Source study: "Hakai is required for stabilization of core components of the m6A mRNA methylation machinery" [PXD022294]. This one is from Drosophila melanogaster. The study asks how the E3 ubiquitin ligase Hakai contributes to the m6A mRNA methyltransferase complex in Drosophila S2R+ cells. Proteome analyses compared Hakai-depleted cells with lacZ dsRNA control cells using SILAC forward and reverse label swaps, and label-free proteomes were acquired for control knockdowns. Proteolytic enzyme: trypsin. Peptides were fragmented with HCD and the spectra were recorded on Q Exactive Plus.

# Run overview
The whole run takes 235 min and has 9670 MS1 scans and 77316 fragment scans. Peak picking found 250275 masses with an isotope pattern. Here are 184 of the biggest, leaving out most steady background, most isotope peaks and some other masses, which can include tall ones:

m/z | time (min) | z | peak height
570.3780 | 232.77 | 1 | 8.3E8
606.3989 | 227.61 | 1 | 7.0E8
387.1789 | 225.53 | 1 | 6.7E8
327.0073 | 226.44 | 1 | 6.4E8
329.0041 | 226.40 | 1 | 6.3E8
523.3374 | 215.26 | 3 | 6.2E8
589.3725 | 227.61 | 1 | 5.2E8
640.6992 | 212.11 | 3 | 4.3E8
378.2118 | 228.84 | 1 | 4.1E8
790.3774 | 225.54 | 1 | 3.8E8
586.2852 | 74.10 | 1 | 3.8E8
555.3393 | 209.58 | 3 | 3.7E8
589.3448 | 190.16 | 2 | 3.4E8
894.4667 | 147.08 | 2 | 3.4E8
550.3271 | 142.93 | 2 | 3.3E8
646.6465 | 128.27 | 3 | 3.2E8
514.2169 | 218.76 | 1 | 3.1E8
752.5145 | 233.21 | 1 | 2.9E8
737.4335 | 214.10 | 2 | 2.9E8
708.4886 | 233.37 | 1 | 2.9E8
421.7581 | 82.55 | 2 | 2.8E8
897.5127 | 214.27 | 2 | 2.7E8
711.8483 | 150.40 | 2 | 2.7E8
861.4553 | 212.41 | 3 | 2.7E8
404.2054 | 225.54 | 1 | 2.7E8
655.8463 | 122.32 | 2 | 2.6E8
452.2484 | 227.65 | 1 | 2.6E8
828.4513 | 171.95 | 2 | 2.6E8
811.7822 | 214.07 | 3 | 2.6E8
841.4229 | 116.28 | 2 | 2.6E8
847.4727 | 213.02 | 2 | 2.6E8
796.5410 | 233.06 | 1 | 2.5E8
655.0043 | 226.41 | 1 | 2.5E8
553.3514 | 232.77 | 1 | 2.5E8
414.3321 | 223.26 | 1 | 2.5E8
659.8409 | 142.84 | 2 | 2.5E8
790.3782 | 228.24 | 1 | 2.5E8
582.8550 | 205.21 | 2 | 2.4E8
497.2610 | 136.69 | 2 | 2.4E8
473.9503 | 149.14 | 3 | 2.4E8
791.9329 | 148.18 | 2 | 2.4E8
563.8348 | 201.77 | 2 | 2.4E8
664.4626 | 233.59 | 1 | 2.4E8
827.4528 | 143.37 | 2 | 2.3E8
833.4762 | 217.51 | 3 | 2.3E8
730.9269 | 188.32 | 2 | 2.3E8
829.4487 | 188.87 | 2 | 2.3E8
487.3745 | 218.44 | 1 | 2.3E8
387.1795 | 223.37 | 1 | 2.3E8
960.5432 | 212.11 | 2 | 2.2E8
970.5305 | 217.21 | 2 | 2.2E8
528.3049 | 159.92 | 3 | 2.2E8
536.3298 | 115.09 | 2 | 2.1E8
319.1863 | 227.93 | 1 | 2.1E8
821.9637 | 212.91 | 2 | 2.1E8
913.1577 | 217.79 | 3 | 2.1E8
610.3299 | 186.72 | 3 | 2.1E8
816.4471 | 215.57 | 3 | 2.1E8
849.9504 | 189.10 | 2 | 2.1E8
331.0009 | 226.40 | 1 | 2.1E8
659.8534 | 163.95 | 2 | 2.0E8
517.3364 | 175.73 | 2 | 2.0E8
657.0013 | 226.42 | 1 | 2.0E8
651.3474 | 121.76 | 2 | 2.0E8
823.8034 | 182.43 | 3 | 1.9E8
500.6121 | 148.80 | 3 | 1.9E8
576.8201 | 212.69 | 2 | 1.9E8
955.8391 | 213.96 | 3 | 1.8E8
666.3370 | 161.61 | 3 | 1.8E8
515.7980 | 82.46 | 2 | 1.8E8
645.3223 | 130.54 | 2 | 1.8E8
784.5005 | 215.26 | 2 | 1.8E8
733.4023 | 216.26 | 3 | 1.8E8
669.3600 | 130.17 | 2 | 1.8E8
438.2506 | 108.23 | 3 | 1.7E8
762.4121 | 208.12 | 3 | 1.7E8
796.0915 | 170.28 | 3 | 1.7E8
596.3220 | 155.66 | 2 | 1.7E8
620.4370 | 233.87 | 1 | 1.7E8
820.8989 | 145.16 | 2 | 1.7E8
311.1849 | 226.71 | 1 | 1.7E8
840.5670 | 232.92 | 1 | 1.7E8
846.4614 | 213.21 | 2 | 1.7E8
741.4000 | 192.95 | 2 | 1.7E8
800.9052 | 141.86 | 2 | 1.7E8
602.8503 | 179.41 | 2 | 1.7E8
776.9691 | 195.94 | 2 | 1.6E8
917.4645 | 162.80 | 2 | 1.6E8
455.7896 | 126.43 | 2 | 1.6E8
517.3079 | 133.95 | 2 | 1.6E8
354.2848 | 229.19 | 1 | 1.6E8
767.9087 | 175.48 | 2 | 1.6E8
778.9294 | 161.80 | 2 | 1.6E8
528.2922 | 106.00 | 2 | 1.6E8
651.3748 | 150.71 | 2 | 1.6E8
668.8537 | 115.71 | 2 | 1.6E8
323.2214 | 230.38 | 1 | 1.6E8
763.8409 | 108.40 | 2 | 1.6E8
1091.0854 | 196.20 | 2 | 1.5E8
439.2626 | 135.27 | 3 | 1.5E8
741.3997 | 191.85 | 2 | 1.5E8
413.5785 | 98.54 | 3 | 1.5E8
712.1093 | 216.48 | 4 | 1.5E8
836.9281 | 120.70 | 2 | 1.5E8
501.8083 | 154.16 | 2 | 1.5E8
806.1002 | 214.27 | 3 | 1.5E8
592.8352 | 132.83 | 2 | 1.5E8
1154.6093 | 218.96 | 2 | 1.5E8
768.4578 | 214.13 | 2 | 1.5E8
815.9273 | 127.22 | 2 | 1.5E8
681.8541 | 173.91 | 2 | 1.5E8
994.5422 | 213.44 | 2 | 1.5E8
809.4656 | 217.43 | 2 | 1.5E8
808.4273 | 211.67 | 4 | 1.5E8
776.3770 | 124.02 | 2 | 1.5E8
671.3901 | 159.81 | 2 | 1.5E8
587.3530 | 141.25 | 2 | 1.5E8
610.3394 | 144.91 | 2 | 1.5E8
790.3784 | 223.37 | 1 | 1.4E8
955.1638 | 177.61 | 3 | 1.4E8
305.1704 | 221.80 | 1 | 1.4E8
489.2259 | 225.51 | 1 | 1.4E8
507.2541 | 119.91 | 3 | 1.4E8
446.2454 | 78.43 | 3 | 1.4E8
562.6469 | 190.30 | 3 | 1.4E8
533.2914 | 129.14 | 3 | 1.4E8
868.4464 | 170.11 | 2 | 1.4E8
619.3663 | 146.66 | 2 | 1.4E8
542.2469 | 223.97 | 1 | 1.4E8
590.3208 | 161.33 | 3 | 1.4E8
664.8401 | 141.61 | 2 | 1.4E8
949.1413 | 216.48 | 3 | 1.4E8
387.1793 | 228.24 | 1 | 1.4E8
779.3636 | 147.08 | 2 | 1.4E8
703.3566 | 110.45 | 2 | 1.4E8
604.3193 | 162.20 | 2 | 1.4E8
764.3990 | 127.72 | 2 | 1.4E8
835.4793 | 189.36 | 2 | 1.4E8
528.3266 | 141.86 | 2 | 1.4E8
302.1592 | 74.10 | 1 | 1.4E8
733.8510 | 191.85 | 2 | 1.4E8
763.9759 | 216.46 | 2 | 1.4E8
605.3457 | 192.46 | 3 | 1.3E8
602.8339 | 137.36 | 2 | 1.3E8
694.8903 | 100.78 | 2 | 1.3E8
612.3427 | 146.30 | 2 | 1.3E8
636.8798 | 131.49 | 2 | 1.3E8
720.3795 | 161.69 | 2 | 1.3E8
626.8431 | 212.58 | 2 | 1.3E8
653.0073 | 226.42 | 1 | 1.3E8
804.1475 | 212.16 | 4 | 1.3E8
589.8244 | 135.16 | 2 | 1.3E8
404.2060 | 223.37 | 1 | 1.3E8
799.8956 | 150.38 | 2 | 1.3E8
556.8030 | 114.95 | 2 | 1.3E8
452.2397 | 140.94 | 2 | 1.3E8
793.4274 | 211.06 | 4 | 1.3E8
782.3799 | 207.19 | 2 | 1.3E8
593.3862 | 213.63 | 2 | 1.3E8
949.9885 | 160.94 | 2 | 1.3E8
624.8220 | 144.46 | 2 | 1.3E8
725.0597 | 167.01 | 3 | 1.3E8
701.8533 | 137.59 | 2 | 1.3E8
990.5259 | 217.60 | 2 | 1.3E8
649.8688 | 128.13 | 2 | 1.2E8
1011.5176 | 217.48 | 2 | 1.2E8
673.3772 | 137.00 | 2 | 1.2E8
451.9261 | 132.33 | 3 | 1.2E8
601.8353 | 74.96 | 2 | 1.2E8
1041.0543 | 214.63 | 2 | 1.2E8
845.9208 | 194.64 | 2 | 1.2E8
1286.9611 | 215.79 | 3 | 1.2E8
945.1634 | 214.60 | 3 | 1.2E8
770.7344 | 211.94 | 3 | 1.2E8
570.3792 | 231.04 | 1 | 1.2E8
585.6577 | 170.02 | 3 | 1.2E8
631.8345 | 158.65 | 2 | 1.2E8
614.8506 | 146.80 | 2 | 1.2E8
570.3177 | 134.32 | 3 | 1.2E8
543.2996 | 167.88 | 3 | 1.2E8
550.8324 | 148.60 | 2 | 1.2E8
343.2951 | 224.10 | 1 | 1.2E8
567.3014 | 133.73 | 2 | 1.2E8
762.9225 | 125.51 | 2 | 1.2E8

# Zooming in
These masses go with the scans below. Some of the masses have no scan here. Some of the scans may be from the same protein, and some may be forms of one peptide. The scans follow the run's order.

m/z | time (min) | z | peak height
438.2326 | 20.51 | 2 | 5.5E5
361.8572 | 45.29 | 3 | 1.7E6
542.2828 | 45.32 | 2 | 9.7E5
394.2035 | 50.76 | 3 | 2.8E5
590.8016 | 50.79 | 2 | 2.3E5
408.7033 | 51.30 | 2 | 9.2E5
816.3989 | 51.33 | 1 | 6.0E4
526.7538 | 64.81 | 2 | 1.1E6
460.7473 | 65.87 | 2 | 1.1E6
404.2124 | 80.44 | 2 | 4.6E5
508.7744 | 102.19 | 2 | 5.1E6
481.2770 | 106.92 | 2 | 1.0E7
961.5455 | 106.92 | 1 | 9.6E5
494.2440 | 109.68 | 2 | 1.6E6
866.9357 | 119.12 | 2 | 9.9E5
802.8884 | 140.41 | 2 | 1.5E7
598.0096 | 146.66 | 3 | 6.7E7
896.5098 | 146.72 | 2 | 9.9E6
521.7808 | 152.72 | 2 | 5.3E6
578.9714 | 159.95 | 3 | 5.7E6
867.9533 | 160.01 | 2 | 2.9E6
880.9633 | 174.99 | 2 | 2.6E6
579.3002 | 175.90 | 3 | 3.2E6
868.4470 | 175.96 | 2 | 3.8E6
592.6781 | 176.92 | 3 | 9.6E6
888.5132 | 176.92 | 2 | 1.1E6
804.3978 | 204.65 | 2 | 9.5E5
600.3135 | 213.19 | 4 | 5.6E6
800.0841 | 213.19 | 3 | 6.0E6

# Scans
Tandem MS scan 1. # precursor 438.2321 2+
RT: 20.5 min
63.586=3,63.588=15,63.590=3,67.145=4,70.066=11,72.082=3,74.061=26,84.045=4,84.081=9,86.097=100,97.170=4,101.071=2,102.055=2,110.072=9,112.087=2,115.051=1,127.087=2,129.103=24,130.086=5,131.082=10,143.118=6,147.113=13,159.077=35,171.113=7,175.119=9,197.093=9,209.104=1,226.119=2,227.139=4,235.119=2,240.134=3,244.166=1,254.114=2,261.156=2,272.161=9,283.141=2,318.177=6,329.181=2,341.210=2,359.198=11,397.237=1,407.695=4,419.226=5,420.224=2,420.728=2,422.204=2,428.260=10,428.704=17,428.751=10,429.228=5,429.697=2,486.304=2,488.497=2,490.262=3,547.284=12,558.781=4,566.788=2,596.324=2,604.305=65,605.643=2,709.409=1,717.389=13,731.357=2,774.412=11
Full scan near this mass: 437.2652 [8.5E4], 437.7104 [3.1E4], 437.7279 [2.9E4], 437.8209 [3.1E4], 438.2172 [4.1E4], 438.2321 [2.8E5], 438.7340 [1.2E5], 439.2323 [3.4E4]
Proposed sequence: TGLGGATGNK - confident
Source protein: phosphoinositide 5-phosphatase (Synj, Q5U0V7)
Annotation: 147.113 [y1], 261.156 [y2], 318.177 [y3], 419.226 [y4], 490.262 [y5], 547.284 [y6], 604.305 [y7], 717.389 [y8], 359.198 [y8(2+)], 774.412 [y9], 159.077 [b2], 272.161 [b3], 329.181 [b4], 129.103 [y1-H2O], 130.086 [y1-NH3], 74.061 [a1], 131.082 [a2], 244.166 [a3], 429.228 [precursor-H2O(2+)], 115.051 [int GG], 143.118 [int GL-CO], 171.113 [int GL], 84.081 [Imm-K-NH3], 86.097 [Imm-L/I]

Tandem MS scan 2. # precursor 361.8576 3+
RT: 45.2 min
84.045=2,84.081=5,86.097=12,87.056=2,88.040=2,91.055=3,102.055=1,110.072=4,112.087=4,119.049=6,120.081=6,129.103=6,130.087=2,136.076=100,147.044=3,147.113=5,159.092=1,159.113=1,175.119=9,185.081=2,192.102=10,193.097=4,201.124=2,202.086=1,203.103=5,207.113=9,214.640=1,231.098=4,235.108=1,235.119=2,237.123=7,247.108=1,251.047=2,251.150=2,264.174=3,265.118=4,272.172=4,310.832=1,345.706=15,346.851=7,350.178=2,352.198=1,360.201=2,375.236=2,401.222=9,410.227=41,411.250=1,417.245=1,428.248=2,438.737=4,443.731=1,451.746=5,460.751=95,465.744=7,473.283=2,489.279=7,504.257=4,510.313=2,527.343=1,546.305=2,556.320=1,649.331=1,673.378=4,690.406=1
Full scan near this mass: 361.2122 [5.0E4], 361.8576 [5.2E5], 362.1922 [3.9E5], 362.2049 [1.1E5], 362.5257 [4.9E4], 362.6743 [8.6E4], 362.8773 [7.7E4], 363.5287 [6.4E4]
Proposed sequence: YTEYVRPR - confident
Source protein: phosphoinositide 5-phosphatase (Synj, Q5U0V7)
Annotation: 175.119 [y1], 272.172 [y2], 214.640 [y3(2+)], 527.343 [y4], 264.174 [y4(2+)], 690.406 [y5], 345.706 [y5(2+)], 410.227 [y6(2+)], 460.751 [y7(2+)], 265.118 [b2], 411.250 [y3-NH3], 510.313 [y4-NH3], 673.378 [y5-NH3], 401.222 [y6-H2O(2+)], 451.746 [y7-H2O(2+)], 247.108 [b2-H2O], 237.123 [a2], 203.103 [int TE-CO], 231.098 [int TE], 84.045 [Imm-E-H2O], 102.055 [Imm-E], 112.087 [Imm-R-NH3], 136.076 [Imm-Y]

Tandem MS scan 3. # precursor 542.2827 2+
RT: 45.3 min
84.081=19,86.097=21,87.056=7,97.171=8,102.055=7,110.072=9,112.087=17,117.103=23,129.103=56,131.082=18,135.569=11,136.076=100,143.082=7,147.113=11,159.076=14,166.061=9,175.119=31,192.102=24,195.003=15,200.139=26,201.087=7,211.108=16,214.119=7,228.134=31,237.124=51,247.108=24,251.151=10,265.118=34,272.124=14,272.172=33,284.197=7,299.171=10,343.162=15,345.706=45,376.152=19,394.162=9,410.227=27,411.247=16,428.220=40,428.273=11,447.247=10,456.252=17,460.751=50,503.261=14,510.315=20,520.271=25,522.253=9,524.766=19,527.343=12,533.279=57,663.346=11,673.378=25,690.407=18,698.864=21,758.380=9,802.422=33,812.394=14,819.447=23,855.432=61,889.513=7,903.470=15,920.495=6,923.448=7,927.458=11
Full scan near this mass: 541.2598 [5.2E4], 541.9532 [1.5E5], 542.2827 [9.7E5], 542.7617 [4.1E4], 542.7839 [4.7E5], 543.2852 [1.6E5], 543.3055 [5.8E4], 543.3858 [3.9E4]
Same neutral mass as scan 2, at another charge and at about the same time. The peaks in common include scan 2's b2, y1, y2, y4, y5, y5(2+), y6(2+) and y7(2+).
Proposed sequence: YTEYVRPR - confident
Source protein: phosphoinositide 5-phosphatase (Synj, Q5U0V7)
Annotation: 175.119 [y1], 272.172 [y2], 428.273 [y3], 527.343 [y4], 690.407 [y5], 345.706 [y5(2+)], 819.447 [y6], 410.227 [y6(2+)], 920.495 [y7], 460.751 [y7(2+)], 265.118 [b2], 394.162 [b3], 812.394 [b6], 411.247 [y3-NH3], 510.315 [y4-NH3], 673.378 [y5-NH3], 802.422 [y6-NH3], 903.470 [y7-NH3], 247.108 [b2-H2O], 376.152 [b3-H2O], 237.124 [a2], 533.279 [precursor-H2O(2+)], 102.055 [Imm-E], 112.087 [Imm-R-NH3], 136.076 [Imm-Y]

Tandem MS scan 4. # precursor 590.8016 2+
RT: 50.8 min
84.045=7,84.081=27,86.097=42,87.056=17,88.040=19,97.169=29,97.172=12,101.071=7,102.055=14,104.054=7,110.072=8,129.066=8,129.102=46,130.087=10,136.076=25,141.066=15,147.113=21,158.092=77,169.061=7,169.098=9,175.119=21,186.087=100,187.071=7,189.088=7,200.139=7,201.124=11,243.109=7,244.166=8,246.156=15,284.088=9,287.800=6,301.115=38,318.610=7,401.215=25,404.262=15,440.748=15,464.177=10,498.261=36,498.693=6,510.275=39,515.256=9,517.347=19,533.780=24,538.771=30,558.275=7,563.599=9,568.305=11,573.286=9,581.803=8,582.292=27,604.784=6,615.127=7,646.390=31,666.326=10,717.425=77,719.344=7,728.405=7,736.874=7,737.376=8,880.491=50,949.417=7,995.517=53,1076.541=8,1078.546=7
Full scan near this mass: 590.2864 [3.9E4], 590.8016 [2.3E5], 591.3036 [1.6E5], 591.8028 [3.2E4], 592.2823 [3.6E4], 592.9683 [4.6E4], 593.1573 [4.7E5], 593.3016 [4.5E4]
Proposed sequence: NADYAEITRK - confident
Source protein: phosphoinositide 5-phosphatase (Synj, Q5U0V7)
Annotation: 147.113 [y1], 404.262 [y3], 517.347 [y4], 646.390 [y5], 717.425 [y6], 880.491 [y7], 440.748 [y7(2+)], 995.517 [y8], 498.261 [y8(2+)], 533.780 [y9(2+)], 186.087 [b2], 301.115 [b3], 464.177 [b4], 129.102 [y1-H2O], 130.087 [y1-NH3], 169.061 [b2-NH3], 284.088 [b3-NH3], 87.056 [a1], 158.092 [a2], 582.292 [precursor-NH3(2+)], 187.071 [int AD], 84.045 [Imm-E-H2O], 84.081 [Imm-K-NH3], 86.097 [Imm-L/I], 88.040 [Imm-D], 102.055 [Imm-E], 136.076 [Imm-Y]

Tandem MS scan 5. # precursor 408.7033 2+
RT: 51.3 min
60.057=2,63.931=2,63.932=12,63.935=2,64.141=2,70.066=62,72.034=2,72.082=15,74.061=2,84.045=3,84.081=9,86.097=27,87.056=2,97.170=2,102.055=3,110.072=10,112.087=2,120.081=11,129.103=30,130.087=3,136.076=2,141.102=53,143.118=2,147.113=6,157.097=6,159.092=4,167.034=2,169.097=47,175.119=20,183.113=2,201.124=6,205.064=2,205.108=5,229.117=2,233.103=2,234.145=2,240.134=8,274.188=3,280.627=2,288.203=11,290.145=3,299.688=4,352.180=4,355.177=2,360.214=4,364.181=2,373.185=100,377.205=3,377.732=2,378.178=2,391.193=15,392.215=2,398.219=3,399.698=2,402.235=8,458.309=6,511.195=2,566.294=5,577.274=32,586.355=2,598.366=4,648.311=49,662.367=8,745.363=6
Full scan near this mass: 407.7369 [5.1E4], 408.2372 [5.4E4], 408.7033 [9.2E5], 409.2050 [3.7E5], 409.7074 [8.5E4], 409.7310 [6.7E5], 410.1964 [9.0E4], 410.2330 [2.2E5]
Proposed sequence: APAWTDR - confident
Source protein: phosphoinositide 5-phosphatase (Synj, Q5U0V7)
Annotation: 175.119 [y1], 290.145 [y2], 391.193 [y3], 577.274 [y4], 648.311 [y5], 745.363 [y6], 373.185 [y6(2+)], 169.097 [b2], 240.134 [b3], 280.627 [y4-NH3(2+)], 364.181 [y6-H2O(2+)], 141.102 [a2], 399.698 [precursor-H2O(2+)], 355.177 [int PAW], 70.066 [Imm-P], 74.061 [Imm-T], 112.087 [Imm-R-NH3], 159.092 [Imm-W]

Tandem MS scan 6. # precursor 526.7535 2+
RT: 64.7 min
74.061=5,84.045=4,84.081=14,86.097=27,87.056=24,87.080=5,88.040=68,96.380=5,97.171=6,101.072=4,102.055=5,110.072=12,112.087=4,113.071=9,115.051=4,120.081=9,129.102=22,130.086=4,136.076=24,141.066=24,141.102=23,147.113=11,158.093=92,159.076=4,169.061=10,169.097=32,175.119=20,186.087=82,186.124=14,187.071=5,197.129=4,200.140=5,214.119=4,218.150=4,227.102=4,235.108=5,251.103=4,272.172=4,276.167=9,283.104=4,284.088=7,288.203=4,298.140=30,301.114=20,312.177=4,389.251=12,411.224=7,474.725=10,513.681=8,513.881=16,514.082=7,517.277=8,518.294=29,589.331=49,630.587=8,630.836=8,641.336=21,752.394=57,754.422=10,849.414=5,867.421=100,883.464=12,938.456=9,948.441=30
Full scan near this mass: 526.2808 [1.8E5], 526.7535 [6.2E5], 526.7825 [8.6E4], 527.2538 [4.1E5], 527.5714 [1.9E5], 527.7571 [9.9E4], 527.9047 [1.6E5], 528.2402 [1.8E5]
Relative to scan 4, the neutral mass is about 128.10 Da lighter. Shared peaks include that scan's b2 and b3. Shifted by that mass: that scan's y3 to 276.167 (y2 here), y4 to 389.251 (y3 here), y5 to 518.294 (y4 here), y6 to 589.331 (y5 here), y7 to 752.394 (y6 here).
Proposed sequence: NADYAEITR - confident
Source protein: phosphoinositide 5-phosphatase (Synj, Q5U0V7)
Annotation: 175.119 [y1], 276.167 [y2], 389.251 [y3], 518.294 [y4], 589.331 [y5], 752.394 [y6], 867.421 [y7], 938.456 [y8], 186.087 [b2], 301.114 [b3], 849.414 [y7-H2O], 169.061 [b2-NH3], 283.104 [b3-H2O], 284.088 [b3-NH3], 87.056 [a1], 158.093 [a2], 159.076 [int AD-CO], 187.071 [int AD], 235.108 [int YA], 74.061 [Imm-T], 84.045 [Imm-E-H2O], 86.097 [Imm-L/I], 88.040 [Imm-D], 102.055 [Imm-E], 112.087 [Imm-R-NH3], 136.076 [Imm-Y]

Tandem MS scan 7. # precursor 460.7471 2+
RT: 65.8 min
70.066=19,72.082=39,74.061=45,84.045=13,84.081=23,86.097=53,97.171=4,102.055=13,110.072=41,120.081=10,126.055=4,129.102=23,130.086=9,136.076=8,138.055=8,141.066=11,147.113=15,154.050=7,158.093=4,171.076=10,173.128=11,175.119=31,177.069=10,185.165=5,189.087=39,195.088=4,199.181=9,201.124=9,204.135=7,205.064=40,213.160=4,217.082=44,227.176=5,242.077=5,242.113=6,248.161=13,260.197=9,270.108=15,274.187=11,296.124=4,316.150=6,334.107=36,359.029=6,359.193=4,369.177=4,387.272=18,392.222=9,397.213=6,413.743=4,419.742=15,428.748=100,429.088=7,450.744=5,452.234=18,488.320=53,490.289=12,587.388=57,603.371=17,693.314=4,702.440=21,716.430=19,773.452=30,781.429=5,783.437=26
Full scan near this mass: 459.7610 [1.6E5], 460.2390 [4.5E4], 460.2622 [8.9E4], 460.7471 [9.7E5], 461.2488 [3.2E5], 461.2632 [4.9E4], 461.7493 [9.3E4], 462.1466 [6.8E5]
Proposed sequence: M[Oxidation]GEVTLVR - confident
Source protein: phosphoinositide 5-phosphatase (Synj, Q5U0V7)
Annotation: 175.119 [y1], 274.187 [y2], 387.272 [y3], 488.320 [y4], 587.388 [y5], 716.430 [y6], 773.452 [y7], 205.064 [b2], 334.107 [b3], 158.093 [y1-NH3], 141.066 [b2-CH4SO], 270.108 [b3-CH4SO], 369.177 [b4-CH4SO], 177.069 [a2], 428.748 [precursor-CH4SO(2+)], 452.234 [precursor-NH3(2+)], 72.082 [Imm-V], 74.061 [Imm-T], 84.045 [Imm-E-H2O], 86.097 [Imm-L/I], 102.055 [Imm-E]

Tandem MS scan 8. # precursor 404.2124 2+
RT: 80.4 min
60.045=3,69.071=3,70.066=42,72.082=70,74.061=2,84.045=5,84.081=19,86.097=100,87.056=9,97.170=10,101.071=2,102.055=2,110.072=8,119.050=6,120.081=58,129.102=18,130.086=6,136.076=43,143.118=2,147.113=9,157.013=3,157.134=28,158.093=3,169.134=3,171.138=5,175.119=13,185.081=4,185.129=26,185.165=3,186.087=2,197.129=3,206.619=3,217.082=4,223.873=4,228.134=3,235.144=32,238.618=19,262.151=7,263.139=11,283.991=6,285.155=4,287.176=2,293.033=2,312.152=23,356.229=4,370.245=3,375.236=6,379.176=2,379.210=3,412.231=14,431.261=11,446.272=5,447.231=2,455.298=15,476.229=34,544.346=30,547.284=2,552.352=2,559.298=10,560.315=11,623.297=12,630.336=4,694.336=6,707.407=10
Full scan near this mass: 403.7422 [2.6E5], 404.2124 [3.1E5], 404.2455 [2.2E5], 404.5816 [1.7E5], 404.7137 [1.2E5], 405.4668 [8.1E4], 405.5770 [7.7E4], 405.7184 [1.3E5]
Proposed sequence: LAFPM[Oxidation]GR - confident
Source protein: phosphoinositide 5-phosphatase (Synj, Q5U0V7)
Annotation: 175.119 [y1], 379.176 [y3], 476.229 [y4], 238.618 [y4(2+)], 623.297 [y5], 312.152 [y5(2+)], 694.336 [y6], 185.129 [b2], 158.093 [y1-NH3], 412.231 [y4-CH4SO], 206.619 [y4-CH4SO(2+)], 559.298 [y5-CH4SO], 630.336 [y6-CH4SO], 157.134 [a2], 70.066 [Imm-P], 86.097 [Imm-L/I], 120.081 [Imm-F]

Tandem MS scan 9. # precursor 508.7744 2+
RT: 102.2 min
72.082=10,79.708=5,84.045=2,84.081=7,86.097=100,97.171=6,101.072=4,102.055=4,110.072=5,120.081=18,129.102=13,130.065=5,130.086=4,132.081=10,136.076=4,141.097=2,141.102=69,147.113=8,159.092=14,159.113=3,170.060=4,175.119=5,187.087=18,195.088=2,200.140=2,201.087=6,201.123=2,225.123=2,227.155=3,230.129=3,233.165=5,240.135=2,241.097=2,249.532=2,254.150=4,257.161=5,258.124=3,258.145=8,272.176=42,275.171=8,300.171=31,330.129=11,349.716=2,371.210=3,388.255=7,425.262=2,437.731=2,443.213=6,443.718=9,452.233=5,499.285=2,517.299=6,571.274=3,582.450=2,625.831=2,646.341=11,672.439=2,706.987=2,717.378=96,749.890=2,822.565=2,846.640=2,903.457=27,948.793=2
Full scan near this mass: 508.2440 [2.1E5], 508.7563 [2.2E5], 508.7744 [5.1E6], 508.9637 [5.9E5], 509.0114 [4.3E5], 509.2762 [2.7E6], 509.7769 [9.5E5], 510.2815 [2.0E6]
Proposed sequence: LWAEELQK - confident
Source protein: phosphoinositide 5-phosphatase (Synj, Q5U0V7)
Annotation: 147.113 [y1], 275.171 [y2], 388.255 [y3], 517.299 [y4], 646.341 [y5], 717.378 [y6], 903.457 [y7], 452.233 [y7(2+)], 300.171 [b2], 371.210 [b3], 129.102 [y1-H2O], 130.086 [y1-NH3], 257.161 [y2-H2O], 258.145 [y2-NH3], 499.285 [y4-H2O], 443.718 [y7-NH3(2+)], 272.176 [a2], 201.087 [int AE], 230.129 [int WA-CO], 258.124 [int WA], 330.129 [int AEE], 443.213 [int AEEL], 84.045 [Imm-E-H2O], 84.081 [Imm-K-NH3], 86.097 [Imm-L/I], 101.072 [Imm-Q], 102.055 [Imm-E], 159.092 [Imm-W]

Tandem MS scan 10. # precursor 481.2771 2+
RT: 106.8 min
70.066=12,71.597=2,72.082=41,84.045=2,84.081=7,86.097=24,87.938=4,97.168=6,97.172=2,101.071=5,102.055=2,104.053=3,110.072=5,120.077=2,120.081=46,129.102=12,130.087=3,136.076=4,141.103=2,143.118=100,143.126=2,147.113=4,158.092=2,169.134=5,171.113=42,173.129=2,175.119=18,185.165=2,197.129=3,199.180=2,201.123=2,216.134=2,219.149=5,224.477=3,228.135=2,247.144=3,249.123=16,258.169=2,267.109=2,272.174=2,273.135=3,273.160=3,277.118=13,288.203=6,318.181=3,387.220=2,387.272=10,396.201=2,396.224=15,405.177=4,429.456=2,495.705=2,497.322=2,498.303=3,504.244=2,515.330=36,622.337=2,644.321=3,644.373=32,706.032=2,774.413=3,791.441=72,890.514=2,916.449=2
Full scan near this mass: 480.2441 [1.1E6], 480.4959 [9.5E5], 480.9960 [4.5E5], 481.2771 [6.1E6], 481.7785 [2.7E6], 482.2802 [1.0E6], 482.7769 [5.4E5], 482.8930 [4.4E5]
Proposed sequence: AVFEQVIR - confident
Source protein: phosphoinositide 5-phosphatase (Synj, Q5U0V7)
Annotation: 175.119 [y1], 288.203 [y2], 387.272 [y3], 515.330 [y4], 258.169 [y4(2+)], 644.373 [y5], 791.441 [y6], 396.224 [y6(2+)], 890.514 [y7], 171.113 [b2], 318.181 [b3], 158.092 [y1-NH3], 497.322 [y4-H2O], 498.303 [y4-NH3], 774.413 [y6-NH3], 387.220 [y6-H2O(2+)], 143.118 [a2], 219.149 [int VF-CO], 228.135 [int QV], 247.144 [int VF], 249.123 [int FE-CO], 277.118 [int FE], 405.177 [int FEQ], 504.244 [int VFEQ], 72.082 [Imm-V], 84.045 [Imm-E-H2O], 86.097 [Imm-L/I], 101.071 [Imm-Q], 102.055 [Imm-E], 120.081 [Imm-F]

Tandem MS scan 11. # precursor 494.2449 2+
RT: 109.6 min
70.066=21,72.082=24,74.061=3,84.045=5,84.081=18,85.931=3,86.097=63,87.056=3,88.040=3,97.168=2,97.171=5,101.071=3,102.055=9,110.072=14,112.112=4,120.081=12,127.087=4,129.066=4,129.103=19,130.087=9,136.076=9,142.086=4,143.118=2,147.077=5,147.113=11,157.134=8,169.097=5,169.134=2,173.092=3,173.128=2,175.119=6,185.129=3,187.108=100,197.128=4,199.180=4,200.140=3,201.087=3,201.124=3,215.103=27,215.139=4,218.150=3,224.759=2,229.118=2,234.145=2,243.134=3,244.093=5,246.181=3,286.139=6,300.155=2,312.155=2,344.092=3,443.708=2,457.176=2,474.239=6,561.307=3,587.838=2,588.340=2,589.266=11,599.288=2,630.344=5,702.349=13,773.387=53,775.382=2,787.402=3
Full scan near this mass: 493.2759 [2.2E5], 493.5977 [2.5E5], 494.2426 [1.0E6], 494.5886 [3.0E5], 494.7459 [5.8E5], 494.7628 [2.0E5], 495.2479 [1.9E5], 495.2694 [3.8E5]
Proposed sequence: DVAIDC[Nethylmaleimide]VK - confident
Source protein: phosphoinositide 5-phosphatase (Synj, Q5U0V7)
Annotation: 147.113 [y1], 246.181 [y2], 474.239 [y3], 589.266 [y4], 702.349 [y5], 773.387 [y6], 215.103 [b2], 286.139 [b3], 129.103 [y1-H2O], 130.087 [y1-NH3], 88.040 [a1], 187.108 [a2], 157.134 [int AI-CO], 185.129 [int AI], 201.124 [int ID-CO], 229.118 [int ID], 300.155 [int AID], 344.092 [int DC[Nethylmaleimide]], 457.176 [int IDC[Nethylmaleimide]], 72.082 [Imm-V], 84.081 [Imm-K-NH3], 86.097 [Imm-L/I]

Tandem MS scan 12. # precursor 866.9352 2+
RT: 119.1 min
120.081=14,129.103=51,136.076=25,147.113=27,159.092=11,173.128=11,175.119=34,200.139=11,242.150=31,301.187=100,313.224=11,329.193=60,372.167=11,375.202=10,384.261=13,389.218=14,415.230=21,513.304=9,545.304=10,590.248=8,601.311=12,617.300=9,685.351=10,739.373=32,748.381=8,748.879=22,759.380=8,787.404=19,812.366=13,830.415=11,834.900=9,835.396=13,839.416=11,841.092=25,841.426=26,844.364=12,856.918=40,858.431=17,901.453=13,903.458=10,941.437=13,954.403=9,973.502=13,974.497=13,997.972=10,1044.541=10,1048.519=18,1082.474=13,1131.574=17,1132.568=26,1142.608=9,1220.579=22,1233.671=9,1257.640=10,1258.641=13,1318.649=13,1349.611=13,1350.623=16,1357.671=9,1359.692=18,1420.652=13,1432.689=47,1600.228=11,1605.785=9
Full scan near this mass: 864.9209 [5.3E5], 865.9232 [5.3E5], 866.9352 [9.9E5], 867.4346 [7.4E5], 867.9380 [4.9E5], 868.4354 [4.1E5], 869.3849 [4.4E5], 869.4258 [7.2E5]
Proposed sequence: KALAEGDFAASAWNPGK - confident
Source protein: phosphoinositide 5-phosphatase (Synj, Q5U0V7)
Annotation: 147.113 [y1], 301.187 [y3], 415.230 [y4], 601.311 [y5], 759.380 [y7], 830.415 [y8], 901.453 [y9], 1048.519 [y10], 1220.579 [y12], 1349.611 [y13], 1420.652 [y14], 200.139 [b2], 313.224 [b3], 384.261 [b4], 513.304 [b5], 685.351 [b7], 903.458 [b9], 974.497 [b10], 1132.568 [b12], 1318.649 [b13], 1432.689 [b14], 129.103 [y1-H2O], 858.431 [precursor-NH3(2+)], 372.167 [int AWN], 120.081 [Imm-F], 159.092 [Imm-W], 1350.623 [y13 M+1]

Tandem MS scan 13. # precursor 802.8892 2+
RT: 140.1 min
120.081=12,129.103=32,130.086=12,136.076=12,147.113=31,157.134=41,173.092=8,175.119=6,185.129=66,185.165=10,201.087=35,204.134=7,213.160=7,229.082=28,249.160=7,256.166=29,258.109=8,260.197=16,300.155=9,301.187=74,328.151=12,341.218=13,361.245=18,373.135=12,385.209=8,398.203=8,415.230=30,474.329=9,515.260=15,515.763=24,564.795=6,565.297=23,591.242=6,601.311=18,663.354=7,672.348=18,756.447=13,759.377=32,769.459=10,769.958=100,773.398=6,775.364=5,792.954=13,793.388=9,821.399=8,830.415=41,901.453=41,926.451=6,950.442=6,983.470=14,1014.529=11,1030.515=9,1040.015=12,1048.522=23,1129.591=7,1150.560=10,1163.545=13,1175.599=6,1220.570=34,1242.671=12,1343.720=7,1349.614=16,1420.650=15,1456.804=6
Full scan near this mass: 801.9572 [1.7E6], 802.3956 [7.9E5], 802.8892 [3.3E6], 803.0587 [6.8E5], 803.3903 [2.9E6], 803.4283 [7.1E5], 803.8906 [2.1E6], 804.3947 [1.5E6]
Compared with scan 12, this peptide measures about 128.09 Da lighter. The peaks in common include that scan's y5, y7, y8, y9, y10, y12, y13 and y14. Moved by the same mass: scan 12's b3 to 185.129 (b2 here), b4 to 256.166 (b3 here), b5 to 385.209 (b4 here), b9 to 775.364 (b8 here).
Proposed sequence: ALAEGDFAASAWNPGK - confident
Source protein: phosphoinositide 5-phosphatase (Synj, Q5U0V7)
Annotation: 147.113 [y1], 204.134 [y2], 301.187 [y3], 415.230 [y4], 601.311 [y5], 672.348 [y6], 759.377 [y7], 830.415 [y8], 901.453 [y9], 1048.522 [y10], 1163.545 [y11], 1220.570 [y12], 1349.614 [y13], 1420.650 [y14], 185.129 [b2], 256.166 [b3], 385.209 [b4], 775.364 [b8], 129.103 [y1-H2O], 130.086 [y1-NH3], 398.203 [y4-NH3], 1030.515 [y10-H2O], 515.763 [y10-H2O(2+)], 157.134 [a2], 173.092 [int AE-CO], 201.087 [int AE], 258.109 [int AEG], 373.135 [int AEGD], 120.081 [Imm-F]
Probable co-eluting peptide: LVQLSLEGSGLADSSK [z=2] - 213.160 [b2], 341.218 [b3], 821.399 [y9], 950.442 [y10], 1150.560 [y12]

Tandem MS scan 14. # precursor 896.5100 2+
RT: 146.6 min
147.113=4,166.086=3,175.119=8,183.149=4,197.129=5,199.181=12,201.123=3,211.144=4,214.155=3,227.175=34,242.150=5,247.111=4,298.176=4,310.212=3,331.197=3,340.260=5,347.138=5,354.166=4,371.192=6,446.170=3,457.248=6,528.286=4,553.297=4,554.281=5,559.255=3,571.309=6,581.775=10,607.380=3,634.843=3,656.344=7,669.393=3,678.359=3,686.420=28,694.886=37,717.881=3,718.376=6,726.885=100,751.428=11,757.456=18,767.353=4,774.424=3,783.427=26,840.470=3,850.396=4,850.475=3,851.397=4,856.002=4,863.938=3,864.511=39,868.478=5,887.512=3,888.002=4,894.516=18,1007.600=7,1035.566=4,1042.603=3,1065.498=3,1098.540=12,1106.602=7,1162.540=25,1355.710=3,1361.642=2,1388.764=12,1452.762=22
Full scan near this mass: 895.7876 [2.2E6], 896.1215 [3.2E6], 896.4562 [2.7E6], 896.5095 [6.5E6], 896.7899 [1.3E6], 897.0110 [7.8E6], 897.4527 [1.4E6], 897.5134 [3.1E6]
Proposed sequence: ILLPSNM[Oxidation]LHAPTTVLR - confident
Source protein: phosphoinositide 5-phosphatase (Synj, Q5U0V7)
Annotation: 175.119 [y1], 686.420 [y6], 757.456 [y7], 894.516 [y8], 1007.600 [y9], 634.843 [y11(2+)], 1355.710 [y12], 678.359 [y12(2+)], 1452.762 [y13], 726.885 [y13(2+)], 783.427 [y14(2+)], 227.175 [b2], 340.260 [b3], 1035.566 [b9], 1106.602 [b10], 669.393 [y6-NH3], 1388.764 [y13-CH4SO], 694.886 [y13-CH4SO(2+)], 717.881 [y13-H2O(2+)], 718.376 [y13-NH3(2+)], 751.428 [y14-CH4SO(2+)], 774.424 [y14-H2O(2+)], 1042.603 [b10-CH4SO], 199.181 [a2], 864.511 [precursor-CH4SO(2+)], 887.512 [precursor-H2O(2+)], 888.002 [precursor-NH3(2+)], 183.149 [int LP-CO], 201.123 [int TV], 211.144 [int LP], 298.176 [int LPS], 371.192 [int APTT], 446.170 [int PSNM[Oxidation]], 559.255 [int PSNM[Oxidation]L]

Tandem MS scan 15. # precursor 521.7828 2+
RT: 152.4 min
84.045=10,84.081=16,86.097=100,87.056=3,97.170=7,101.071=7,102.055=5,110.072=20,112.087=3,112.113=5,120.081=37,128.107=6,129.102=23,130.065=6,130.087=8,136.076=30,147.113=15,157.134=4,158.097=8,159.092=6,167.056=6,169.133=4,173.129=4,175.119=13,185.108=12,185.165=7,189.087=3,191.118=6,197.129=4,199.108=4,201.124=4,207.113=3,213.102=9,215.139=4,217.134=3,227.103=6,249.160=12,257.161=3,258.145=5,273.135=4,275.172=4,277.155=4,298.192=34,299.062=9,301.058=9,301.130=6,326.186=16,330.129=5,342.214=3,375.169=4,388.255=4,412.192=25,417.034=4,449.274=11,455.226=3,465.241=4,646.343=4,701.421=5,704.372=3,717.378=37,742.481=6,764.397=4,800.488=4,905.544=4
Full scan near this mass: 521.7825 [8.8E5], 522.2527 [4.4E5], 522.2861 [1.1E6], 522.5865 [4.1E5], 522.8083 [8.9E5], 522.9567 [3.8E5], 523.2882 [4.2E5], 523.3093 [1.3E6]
Relative to scan 9, this peptide measures about 26.02 Da heavier. Shared peaks include scan 9's y1, y2, y3, y5 and y6. Shifted by that mass: that scan's b2 to 326.186.
Proposed sequence: [Delta:H(2)C(2)]-LWAEELQK - leaning
Source protein: phosphoinositide 5-phosphatase (Synj, Q5U0V7), if the peptide is right
Annotation: 147.113 [y1], 275.172 [y2], 388.255 [y3], 646.343 [y5], 717.378 [y6], 326.186 [b2], 129.102 [y1-H2O], 130.087 [y1-NH3], 257.161 [y2-H2O], 258.145 [y2-NH3], 112.113 [a1], 298.192 [a2], 330.129 [int AEE], 84.045 [Imm-E-H2O], 84.081 [Imm-K-NH3], 86.097 [Imm-L/I], 101.071 [Imm-Q], 102.055 [Imm-E], 159.092 [Imm-W]

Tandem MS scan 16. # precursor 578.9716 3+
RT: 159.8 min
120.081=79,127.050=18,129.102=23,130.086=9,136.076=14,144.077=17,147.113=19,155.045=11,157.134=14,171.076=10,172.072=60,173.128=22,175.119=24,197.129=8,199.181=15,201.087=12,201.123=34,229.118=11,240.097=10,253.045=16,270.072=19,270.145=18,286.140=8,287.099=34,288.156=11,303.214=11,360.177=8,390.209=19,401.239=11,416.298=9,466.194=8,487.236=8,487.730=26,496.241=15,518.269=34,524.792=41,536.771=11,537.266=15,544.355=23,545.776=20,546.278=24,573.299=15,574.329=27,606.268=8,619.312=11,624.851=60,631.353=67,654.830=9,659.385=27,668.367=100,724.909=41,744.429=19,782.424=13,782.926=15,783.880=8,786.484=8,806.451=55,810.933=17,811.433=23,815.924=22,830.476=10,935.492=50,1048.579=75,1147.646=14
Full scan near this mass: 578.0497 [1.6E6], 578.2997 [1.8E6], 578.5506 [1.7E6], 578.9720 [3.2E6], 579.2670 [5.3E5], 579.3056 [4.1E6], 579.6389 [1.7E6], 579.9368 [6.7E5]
Proposed sequence: NGDLSTVLEFDQLRK - confident
Source protein: phosphoinositide 5-phosphatase (Synj, Q5U0V7)
Annotation: 147.113 [y1], 303.214 [y2], 416.298 [y3], 544.355 [y4], 659.385 [y5], 806.451 [y6], 935.492 [y7], 1048.579 [y8], 524.792 [y8(2+)], 1147.646 [y9], 574.329 [y9(2+)], 624.851 [y10(2+)], 668.367 [y11(2+)], 724.909 [y12(2+)], 782.424 [y13(2+)], 810.933 [y14(2+)], 172.072 [b2], 287.099 [b3], 129.102 [y1-H2O], 130.086 [y1-NH3], 155.045 [b2-NH3], 270.072 [b3-NH3], 144.077 [a2], 573.299 [precursor-NH3(3+)], 173.128 [int LS-CO], 201.123 [int LS], 229.118 [int DL], 270.145 [int STV-H2O], 286.140 [int GDL], 288.156 [int STV], 401.239 [int LSTV], 120.081 [Imm-F], 782.926 [y13(2+) M+1], 811.433 [y14(2+) M+1]

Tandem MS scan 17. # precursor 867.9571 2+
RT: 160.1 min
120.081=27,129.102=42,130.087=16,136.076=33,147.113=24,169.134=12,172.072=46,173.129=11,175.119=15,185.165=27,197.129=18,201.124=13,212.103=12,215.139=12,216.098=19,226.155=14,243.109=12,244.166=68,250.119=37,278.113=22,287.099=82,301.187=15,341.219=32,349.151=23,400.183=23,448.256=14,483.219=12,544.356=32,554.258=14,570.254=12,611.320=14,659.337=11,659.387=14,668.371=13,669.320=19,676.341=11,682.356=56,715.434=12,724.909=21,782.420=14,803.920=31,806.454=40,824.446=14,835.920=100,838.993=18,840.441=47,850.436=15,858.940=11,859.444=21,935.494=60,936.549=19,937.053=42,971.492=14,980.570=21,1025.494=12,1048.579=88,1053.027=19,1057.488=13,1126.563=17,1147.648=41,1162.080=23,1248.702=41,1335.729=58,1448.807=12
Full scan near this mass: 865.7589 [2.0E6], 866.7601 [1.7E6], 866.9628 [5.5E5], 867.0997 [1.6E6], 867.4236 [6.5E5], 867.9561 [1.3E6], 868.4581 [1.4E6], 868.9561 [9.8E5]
The same neutral mass as scan 16, in a different charge state and at about the same time. The peaks in common include scan 16's y5, y6, y7, y8, y9, y11(2+), y12(2+) and y13(2+).
Proposed sequence: NGDLSTVLEFDQLRK - confident
Source protein: phosphoinositide 5-phosphatase (Synj, Q5U0V7)
Annotation: 147.113 [y1], 544.356 [y4], 659.387 [y5], 806.454 [y6], 935.494 [y7], 1048.579 [y8], 1147.648 [y9], 1248.702 [y10], 1335.729 [y11], 668.371 [y11(2+)], 1448.807 [y12], 724.909 [y12(2+)], 782.420 [y13(2+)], 172.072 [b2], 287.099 [b3], 400.183 [b4], 129.102 [y1-H2O], 130.087 [y1-NH3], 570.254 [b6-H2O], 669.320 [b7-H2O], 859.444 [precursor-NH3(2+)], 173.129 [int LS-CO], 201.124 [int LS], 120.081 [Imm-F]

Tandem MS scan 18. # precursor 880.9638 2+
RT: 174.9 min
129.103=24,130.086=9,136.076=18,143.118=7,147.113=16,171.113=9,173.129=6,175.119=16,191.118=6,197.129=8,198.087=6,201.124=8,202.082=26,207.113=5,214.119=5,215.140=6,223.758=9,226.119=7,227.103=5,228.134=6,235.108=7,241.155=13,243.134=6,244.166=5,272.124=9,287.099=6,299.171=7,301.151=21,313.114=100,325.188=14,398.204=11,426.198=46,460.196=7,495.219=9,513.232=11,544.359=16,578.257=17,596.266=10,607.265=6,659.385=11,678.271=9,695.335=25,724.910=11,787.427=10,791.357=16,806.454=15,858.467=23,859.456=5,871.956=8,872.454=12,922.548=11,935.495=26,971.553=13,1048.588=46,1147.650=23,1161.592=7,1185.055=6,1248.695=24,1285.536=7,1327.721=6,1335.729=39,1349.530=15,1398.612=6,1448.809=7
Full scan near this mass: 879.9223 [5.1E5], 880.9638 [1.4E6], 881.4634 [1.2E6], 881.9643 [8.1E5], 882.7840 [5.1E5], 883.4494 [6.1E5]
Relative to scan 17, the neutral mass is about 26.01 Da heavier. Shared peaks include that scan's y6, y7, y8, y9, y10, y11, y12 and y12(2+). Shifted by that mass: that scan's b2 to 198.087, b3 to 313.114, b4 to 426.198.
Proposed sequence: [Delta:H(2)C(2)]-NGDLSTVLEFDQLRK - fairly confident
Source protein: phosphoinositide 5-phosphatase (Synj, Q5U0V7)
Annotation: 147.113 [y1], 544.359 [y4], 659.385 [y5], 806.454 [y6], 935.495 [y7], 1048.588 [y8], 1147.650 [y9], 1248.695 [y10], 1335.729 [y11], 1448.809 [y12], 724.910 [y12(2+)], 198.087 [b2], 313.114 [b3], 426.198 [b4], 513.232 [b5], 129.103 [y1-H2O], 130.086 [y1-NH3], 495.219 [b5-H2O], 596.266 [b6-H2O], 695.335 [b7-H2O], 398.204 [a4], 871.956 [precursor-H2O(2+)], 872.454 [precursor-NH3(2+)], 173.129 [int LS-CO], 201.124 [int LS], 215.140 [int LE-CO], 243.134 [int LE]

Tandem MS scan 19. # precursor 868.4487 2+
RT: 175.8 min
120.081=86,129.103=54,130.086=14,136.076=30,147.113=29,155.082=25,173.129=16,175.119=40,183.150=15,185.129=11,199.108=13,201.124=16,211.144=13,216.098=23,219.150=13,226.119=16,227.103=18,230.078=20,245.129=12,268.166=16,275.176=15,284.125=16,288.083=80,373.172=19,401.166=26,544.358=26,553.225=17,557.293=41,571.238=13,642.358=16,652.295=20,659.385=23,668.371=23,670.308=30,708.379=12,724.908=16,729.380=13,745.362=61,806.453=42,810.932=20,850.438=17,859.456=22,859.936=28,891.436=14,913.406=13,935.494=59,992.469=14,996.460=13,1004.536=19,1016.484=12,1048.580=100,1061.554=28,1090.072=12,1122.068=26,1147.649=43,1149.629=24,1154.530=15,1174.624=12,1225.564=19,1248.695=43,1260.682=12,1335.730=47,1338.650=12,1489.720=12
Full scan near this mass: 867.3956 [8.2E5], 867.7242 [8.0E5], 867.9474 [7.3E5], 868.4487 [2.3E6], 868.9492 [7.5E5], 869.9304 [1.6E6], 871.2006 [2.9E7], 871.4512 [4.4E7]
Relative to scan 17, the neutral mass is about 0.98 Da heavier. Recurring here: that scan's y6, y7, y8, y9, y10, y11, y11(2+) and y12(2+). Shifted by that mass: scan 17's b3 to 288.083, b4 to 401.166.
Proposed sequence: N[Deamidated]GDLSTVLEFDQLRK - confident
Source protein: phosphoinositide 5-phosphatase (Synj, Q5U0V7)
Annotation: 147.113 [y1], 544.358 [y4], 659.385 [y5], 806.453 [y6], 935.494 [y7], 1048.580 [y8], 1147.649 [y9], 1248.695 [y10], 1335.730 [y11], 668.371 [y11(2+)], 724.908 [y12(2+)], 810.932 [y14(2+)], 288.083 [b3], 401.166 [b4], 129.103 [y1-H2O], 130.086 [y1-NH3], 642.358 [y5-NH3], 571.238 [b6-H2O], 670.308 [b7-H2O], 373.172 [a4], 859.936 [precursor-NH3(2+)], 173.129 [int LS-CO], 201.124 [int LS], 120.081 [Imm-F]

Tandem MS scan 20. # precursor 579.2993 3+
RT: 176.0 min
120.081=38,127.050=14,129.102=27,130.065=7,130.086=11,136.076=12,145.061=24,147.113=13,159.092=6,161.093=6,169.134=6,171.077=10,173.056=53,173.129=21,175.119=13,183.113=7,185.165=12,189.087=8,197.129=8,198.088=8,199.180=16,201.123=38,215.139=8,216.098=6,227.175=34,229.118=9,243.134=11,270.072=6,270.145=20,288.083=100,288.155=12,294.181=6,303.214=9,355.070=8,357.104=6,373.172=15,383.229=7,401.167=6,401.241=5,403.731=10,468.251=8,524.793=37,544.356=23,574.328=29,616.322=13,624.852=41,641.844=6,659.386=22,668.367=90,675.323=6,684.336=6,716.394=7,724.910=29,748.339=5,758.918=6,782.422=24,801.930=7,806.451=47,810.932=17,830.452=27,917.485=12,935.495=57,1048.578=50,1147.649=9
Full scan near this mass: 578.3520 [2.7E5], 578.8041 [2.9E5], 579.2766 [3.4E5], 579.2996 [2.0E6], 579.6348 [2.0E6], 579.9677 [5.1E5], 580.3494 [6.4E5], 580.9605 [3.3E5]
Same neutral mass as scan 19, at another charge and at about the same time. Shared peaks include that scan's y5, y6, y7, y8, y9, y11(2+), y12(2+) and y14(2+).
Proposed sequence: N[Deamidated]GDLSTVLEFDQLRK - confident
Source protein: phosphoinositide 5-phosphatase (Synj, Q5U0V7)
Annotation: 147.113 [y1], 303.214 [y2], 544.356 [y4], 659.386 [y5], 806.451 [y6], 403.731 [y6(2+)], 935.495 [y7], 468.251 [y7(2+)], 1048.578 [y8], 524.793 [y8(2+)], 1147.649 [y9], 574.328 [y9(2+)], 624.852 [y10(2+)], 668.367 [y11(2+)], 724.910 [y12(2+)], 782.422 [y13(2+)], 810.932 [y14(2+)], 173.056 [b2], 288.083 [b3], 401.167 [b4], 129.102 [y1-H2O], 130.086 [y1-NH3], 917.485 [y7-H2O], 716.394 [y12-NH3(2+)], 801.930 [y14-H2O(2+)], 270.072 [b3-H2O], 145.061 [a2], 373.172 [a4], 161.093 [int ST-CO], 171.077 [int ST-H2O], 173.129 [int LS-CO], 183.113 [int LS-H2O], 189.087 [int ST], 201.123 [int LS], 215.139 [int LE-CO], 229.118 [int DL], 243.134 [int LE], 270.145 [int STV-H2O], 288.155 [int STV], 401.241 [int LSTV], 120.081 [Imm-F]

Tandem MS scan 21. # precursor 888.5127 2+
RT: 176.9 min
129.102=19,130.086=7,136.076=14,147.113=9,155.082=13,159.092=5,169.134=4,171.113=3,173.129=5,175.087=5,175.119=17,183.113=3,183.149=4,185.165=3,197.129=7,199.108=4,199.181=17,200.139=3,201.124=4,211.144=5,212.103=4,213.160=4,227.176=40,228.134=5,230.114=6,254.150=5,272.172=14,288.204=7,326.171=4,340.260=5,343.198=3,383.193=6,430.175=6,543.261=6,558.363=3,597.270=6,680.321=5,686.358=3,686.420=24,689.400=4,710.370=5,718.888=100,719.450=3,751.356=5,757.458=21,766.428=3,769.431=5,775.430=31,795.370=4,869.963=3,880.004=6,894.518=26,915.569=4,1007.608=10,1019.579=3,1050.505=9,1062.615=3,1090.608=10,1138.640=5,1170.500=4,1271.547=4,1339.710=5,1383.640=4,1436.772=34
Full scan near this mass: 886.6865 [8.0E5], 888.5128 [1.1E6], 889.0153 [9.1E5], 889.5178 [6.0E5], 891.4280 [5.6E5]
Against scan 14, this peptide measures about 15.99 Da lighter. Recurring here: scan 14's b2, b3, y1, y6, y7, y8 and y9. Moved by the same mass, divided by the ion's charge: that scan's b9 to 1019.579, b10 to 1090.608, y12 to 1339.710, y13 to 1436.772, y13(2+) to 718.888.
Proposed sequence: ILLPSNMLHAPTTVLR - confident
Source protein: phosphoinositide 5-phosphatase (Synj, Q5U0V7)
Annotation: 175.119 [y1], 288.204 [y2], 686.420 [y6], 757.458 [y7], 894.518 [y8], 1007.608 [y9], 1138.640 [y10], 1339.710 [y12], 1436.772 [y13], 718.888 [y13(2+)], 775.430 [y14(2+)], 227.176 [b2], 340.260 [b3], 769.431 [b7], 1019.579 [b9], 1090.608 [b10], 710.370 [y13-NH3(2+)], 766.428 [y14-H2O(2+)], 199.181 [a2], 1062.615 [a10], 880.004 [precursor-NH3(2+)], 171.113 [int PT-CO], 173.129 [int TV-CO], 183.113 [int TV-H2O], 183.149 [int LP-CO], 185.165 [int VL-CO], 199.108 [int PT], 201.124 [int TV], 211.144 [int LP], 213.160 [int VL], 430.175 [int PSNM], 543.261 [int PSNML], 680.321 [int PSNMLH]

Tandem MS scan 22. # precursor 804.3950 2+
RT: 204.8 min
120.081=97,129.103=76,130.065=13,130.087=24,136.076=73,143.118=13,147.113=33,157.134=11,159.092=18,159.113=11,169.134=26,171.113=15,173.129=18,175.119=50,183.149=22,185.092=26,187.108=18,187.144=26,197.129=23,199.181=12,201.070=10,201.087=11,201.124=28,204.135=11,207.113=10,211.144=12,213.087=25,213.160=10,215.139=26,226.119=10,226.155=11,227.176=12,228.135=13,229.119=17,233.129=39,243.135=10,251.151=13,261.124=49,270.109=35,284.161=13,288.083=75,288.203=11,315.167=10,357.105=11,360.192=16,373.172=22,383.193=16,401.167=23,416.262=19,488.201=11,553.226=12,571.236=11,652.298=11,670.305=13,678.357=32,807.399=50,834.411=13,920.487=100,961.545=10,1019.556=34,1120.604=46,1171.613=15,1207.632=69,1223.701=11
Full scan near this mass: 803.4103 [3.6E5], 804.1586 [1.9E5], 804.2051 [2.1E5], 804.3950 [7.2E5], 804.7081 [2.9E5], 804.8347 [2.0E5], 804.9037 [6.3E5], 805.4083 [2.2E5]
Compared with scan 20, this peptide measures about 128.10 Da lighter. The peaks in common include scan 20's b3 and b4. Moved by the same mass: scan 20's y2 to 175.119 (y1 here), y4 to 416.262 (y3 here), y6 to 678.357 (y5 here), y7 to 807.399 (y6 here), y8 to 920.487 (y7 here).
Proposed sequence: N[Deamidated]GDLSTVLEFDQLR - fairly confident
Source protein: phosphoinositide 5-phosphatase (Synj, Q5U0V7)
Annotation: 175.119 [y1], 288.203 [y2], 416.262 [y3], 678.357 [y5], 807.399 [y6], 920.487 [y7], 1019.556 [y8], 1120.604 [y9], 1207.632 [y10], 288.083 [b3], 401.167 [b4], 488.201 [b5], 571.236 [b6-H2O], 670.305 [b7-H2O], 373.172 [a4], 120.081 [Imm-F]

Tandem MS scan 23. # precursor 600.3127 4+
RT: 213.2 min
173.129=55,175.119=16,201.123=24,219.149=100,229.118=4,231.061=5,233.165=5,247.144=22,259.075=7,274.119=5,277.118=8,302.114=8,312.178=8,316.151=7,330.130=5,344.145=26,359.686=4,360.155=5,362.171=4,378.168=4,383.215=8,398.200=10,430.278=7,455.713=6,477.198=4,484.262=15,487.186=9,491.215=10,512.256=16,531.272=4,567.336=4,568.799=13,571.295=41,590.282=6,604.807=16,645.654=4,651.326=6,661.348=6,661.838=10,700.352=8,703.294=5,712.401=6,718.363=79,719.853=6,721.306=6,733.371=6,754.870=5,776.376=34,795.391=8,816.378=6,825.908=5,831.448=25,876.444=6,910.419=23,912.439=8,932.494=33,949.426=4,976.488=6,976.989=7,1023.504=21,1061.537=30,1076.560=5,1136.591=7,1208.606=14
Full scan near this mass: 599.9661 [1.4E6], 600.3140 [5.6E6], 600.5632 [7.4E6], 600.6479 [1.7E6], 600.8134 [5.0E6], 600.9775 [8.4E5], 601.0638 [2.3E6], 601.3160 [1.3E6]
Proposed sequence: SIVFKDSLADWLLDC[Nethylmaleimide]HALAR - confident
Source protein: phosphoinositide 5-phosphatase (Synj, Q5U0V7)
Annotation: 175.119 [y1], 430.278 [y4], 567.336 [y5], 795.391 [y6], 398.200 [y6(2+)], 910.419 [y7], 455.713 [y7(2+)], 1023.504 [y8], 512.256 [y8(2+)], 1136.591 [y9], 568.799 [y9(2+)], 661.838 [y10(2+)], 754.870 [y12(2+)], 912.439 [y15(2+)], 976.488 [y16(2+)], 651.326 [y16(3+)], 700.352 [y17(3+)], 733.371 [y18(3+)], 201.123 [b2], 1076.560 [b10], 718.363 [b18(3+)], 173.129 [a2], 316.151 [int DSL], 976.989 [y16(2+) M+1]
Probable co-eluting peptide: FVDDLFETIFSTAHR [z=3] - 247.144 [b2], 312.178 [y2], 362.171 [b3], 383.215 [y3], 477.198 [b4], 484.262 [y4], 571.295 [y5], 590.282 [b5], 831.448 [y7], 932.494 [y8], 1061.537 [y9], 1208.606 [y10]

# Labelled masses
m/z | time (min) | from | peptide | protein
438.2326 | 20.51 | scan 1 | TGLGGATGNK | Synj
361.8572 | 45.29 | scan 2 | YTEYVRPR | Synj
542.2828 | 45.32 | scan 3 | YTEYVRPR | Synj
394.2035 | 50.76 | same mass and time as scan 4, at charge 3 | NADYAEITRK | Synj
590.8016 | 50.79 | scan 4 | NADYAEITRK | Synj
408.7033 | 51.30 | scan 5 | APAWTDR | Synj
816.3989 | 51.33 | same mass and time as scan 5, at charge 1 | APAWTDR | Synj
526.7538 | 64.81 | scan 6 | NADYAEITR | Synj
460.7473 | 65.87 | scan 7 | M[Oxidation]GEVTLVR | Synj
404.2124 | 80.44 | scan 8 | LAFPM[Oxidation]GR | Synj
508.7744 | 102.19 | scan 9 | LWAEELQK | Synj
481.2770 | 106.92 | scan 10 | AVFEQVIR | Synj
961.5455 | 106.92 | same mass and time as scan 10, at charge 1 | AVFEQVIR | Synj
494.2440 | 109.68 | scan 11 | DVAIDC[Nethylmaleimide]VK | Synj
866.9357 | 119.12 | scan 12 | KALAEGDFAASAWNPGK | Synj
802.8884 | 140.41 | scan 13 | ALAEGDFAASAWNPGK | Synj
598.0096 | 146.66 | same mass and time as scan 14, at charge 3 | ILLPSNM[Oxidation]LHAPTTVLR | Synj
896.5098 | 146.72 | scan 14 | ILLPSNM[Oxidation]LHAPTTVLR | Synj
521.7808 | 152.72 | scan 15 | [Delta:H(2)C(2)]-LWAEELQK (uncertain) | Synj, if the peptide is right
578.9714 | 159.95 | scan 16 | NGDLSTVLEFDQLRK | Synj
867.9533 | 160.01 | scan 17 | NGDLSTVLEFDQLRK | Synj
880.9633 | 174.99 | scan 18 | [Delta:H(2)C(2)]-NGDLSTVLEFDQLRK | Synj
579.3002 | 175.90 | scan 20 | N[Deamidated]GDLSTVLEFDQLRK | Synj
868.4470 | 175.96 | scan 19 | N[Deamidated]GDLSTVLEFDQLRK | Synj
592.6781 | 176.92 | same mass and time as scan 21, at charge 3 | ILLPSNMLHAPTTVLR | Synj
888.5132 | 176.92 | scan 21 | ILLPSNMLHAPTTVLR | Synj
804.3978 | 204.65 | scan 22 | N[Deamidated]GDLSTVLEFDQLR | Synj
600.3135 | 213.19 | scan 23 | SIVFKDSLADWLLDC[Nethylmaleimide]HALAR | Synj
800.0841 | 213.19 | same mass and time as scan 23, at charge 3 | SIVFKDSLADWLLDC[Nethylmaleimide]HALAR | Synj

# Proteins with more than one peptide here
- Scans 1, 2, 3, 4, 5, 6, 7, 8, 9, 10, 11, 12, 13, 14, 16, 17, 18, 19, 20, 21, 22 and 23: 16 peptides of phosphoinositide 5-phosphatase (Synj, Q5U0V7). These scans cover residues 508-523, 529-536, 555-574, 620-627, 662-679, 711-727, 758-772, 811-817, 824-840, 875-882 and 925-932 of its 1218 residues. Scan 15 may belong here too.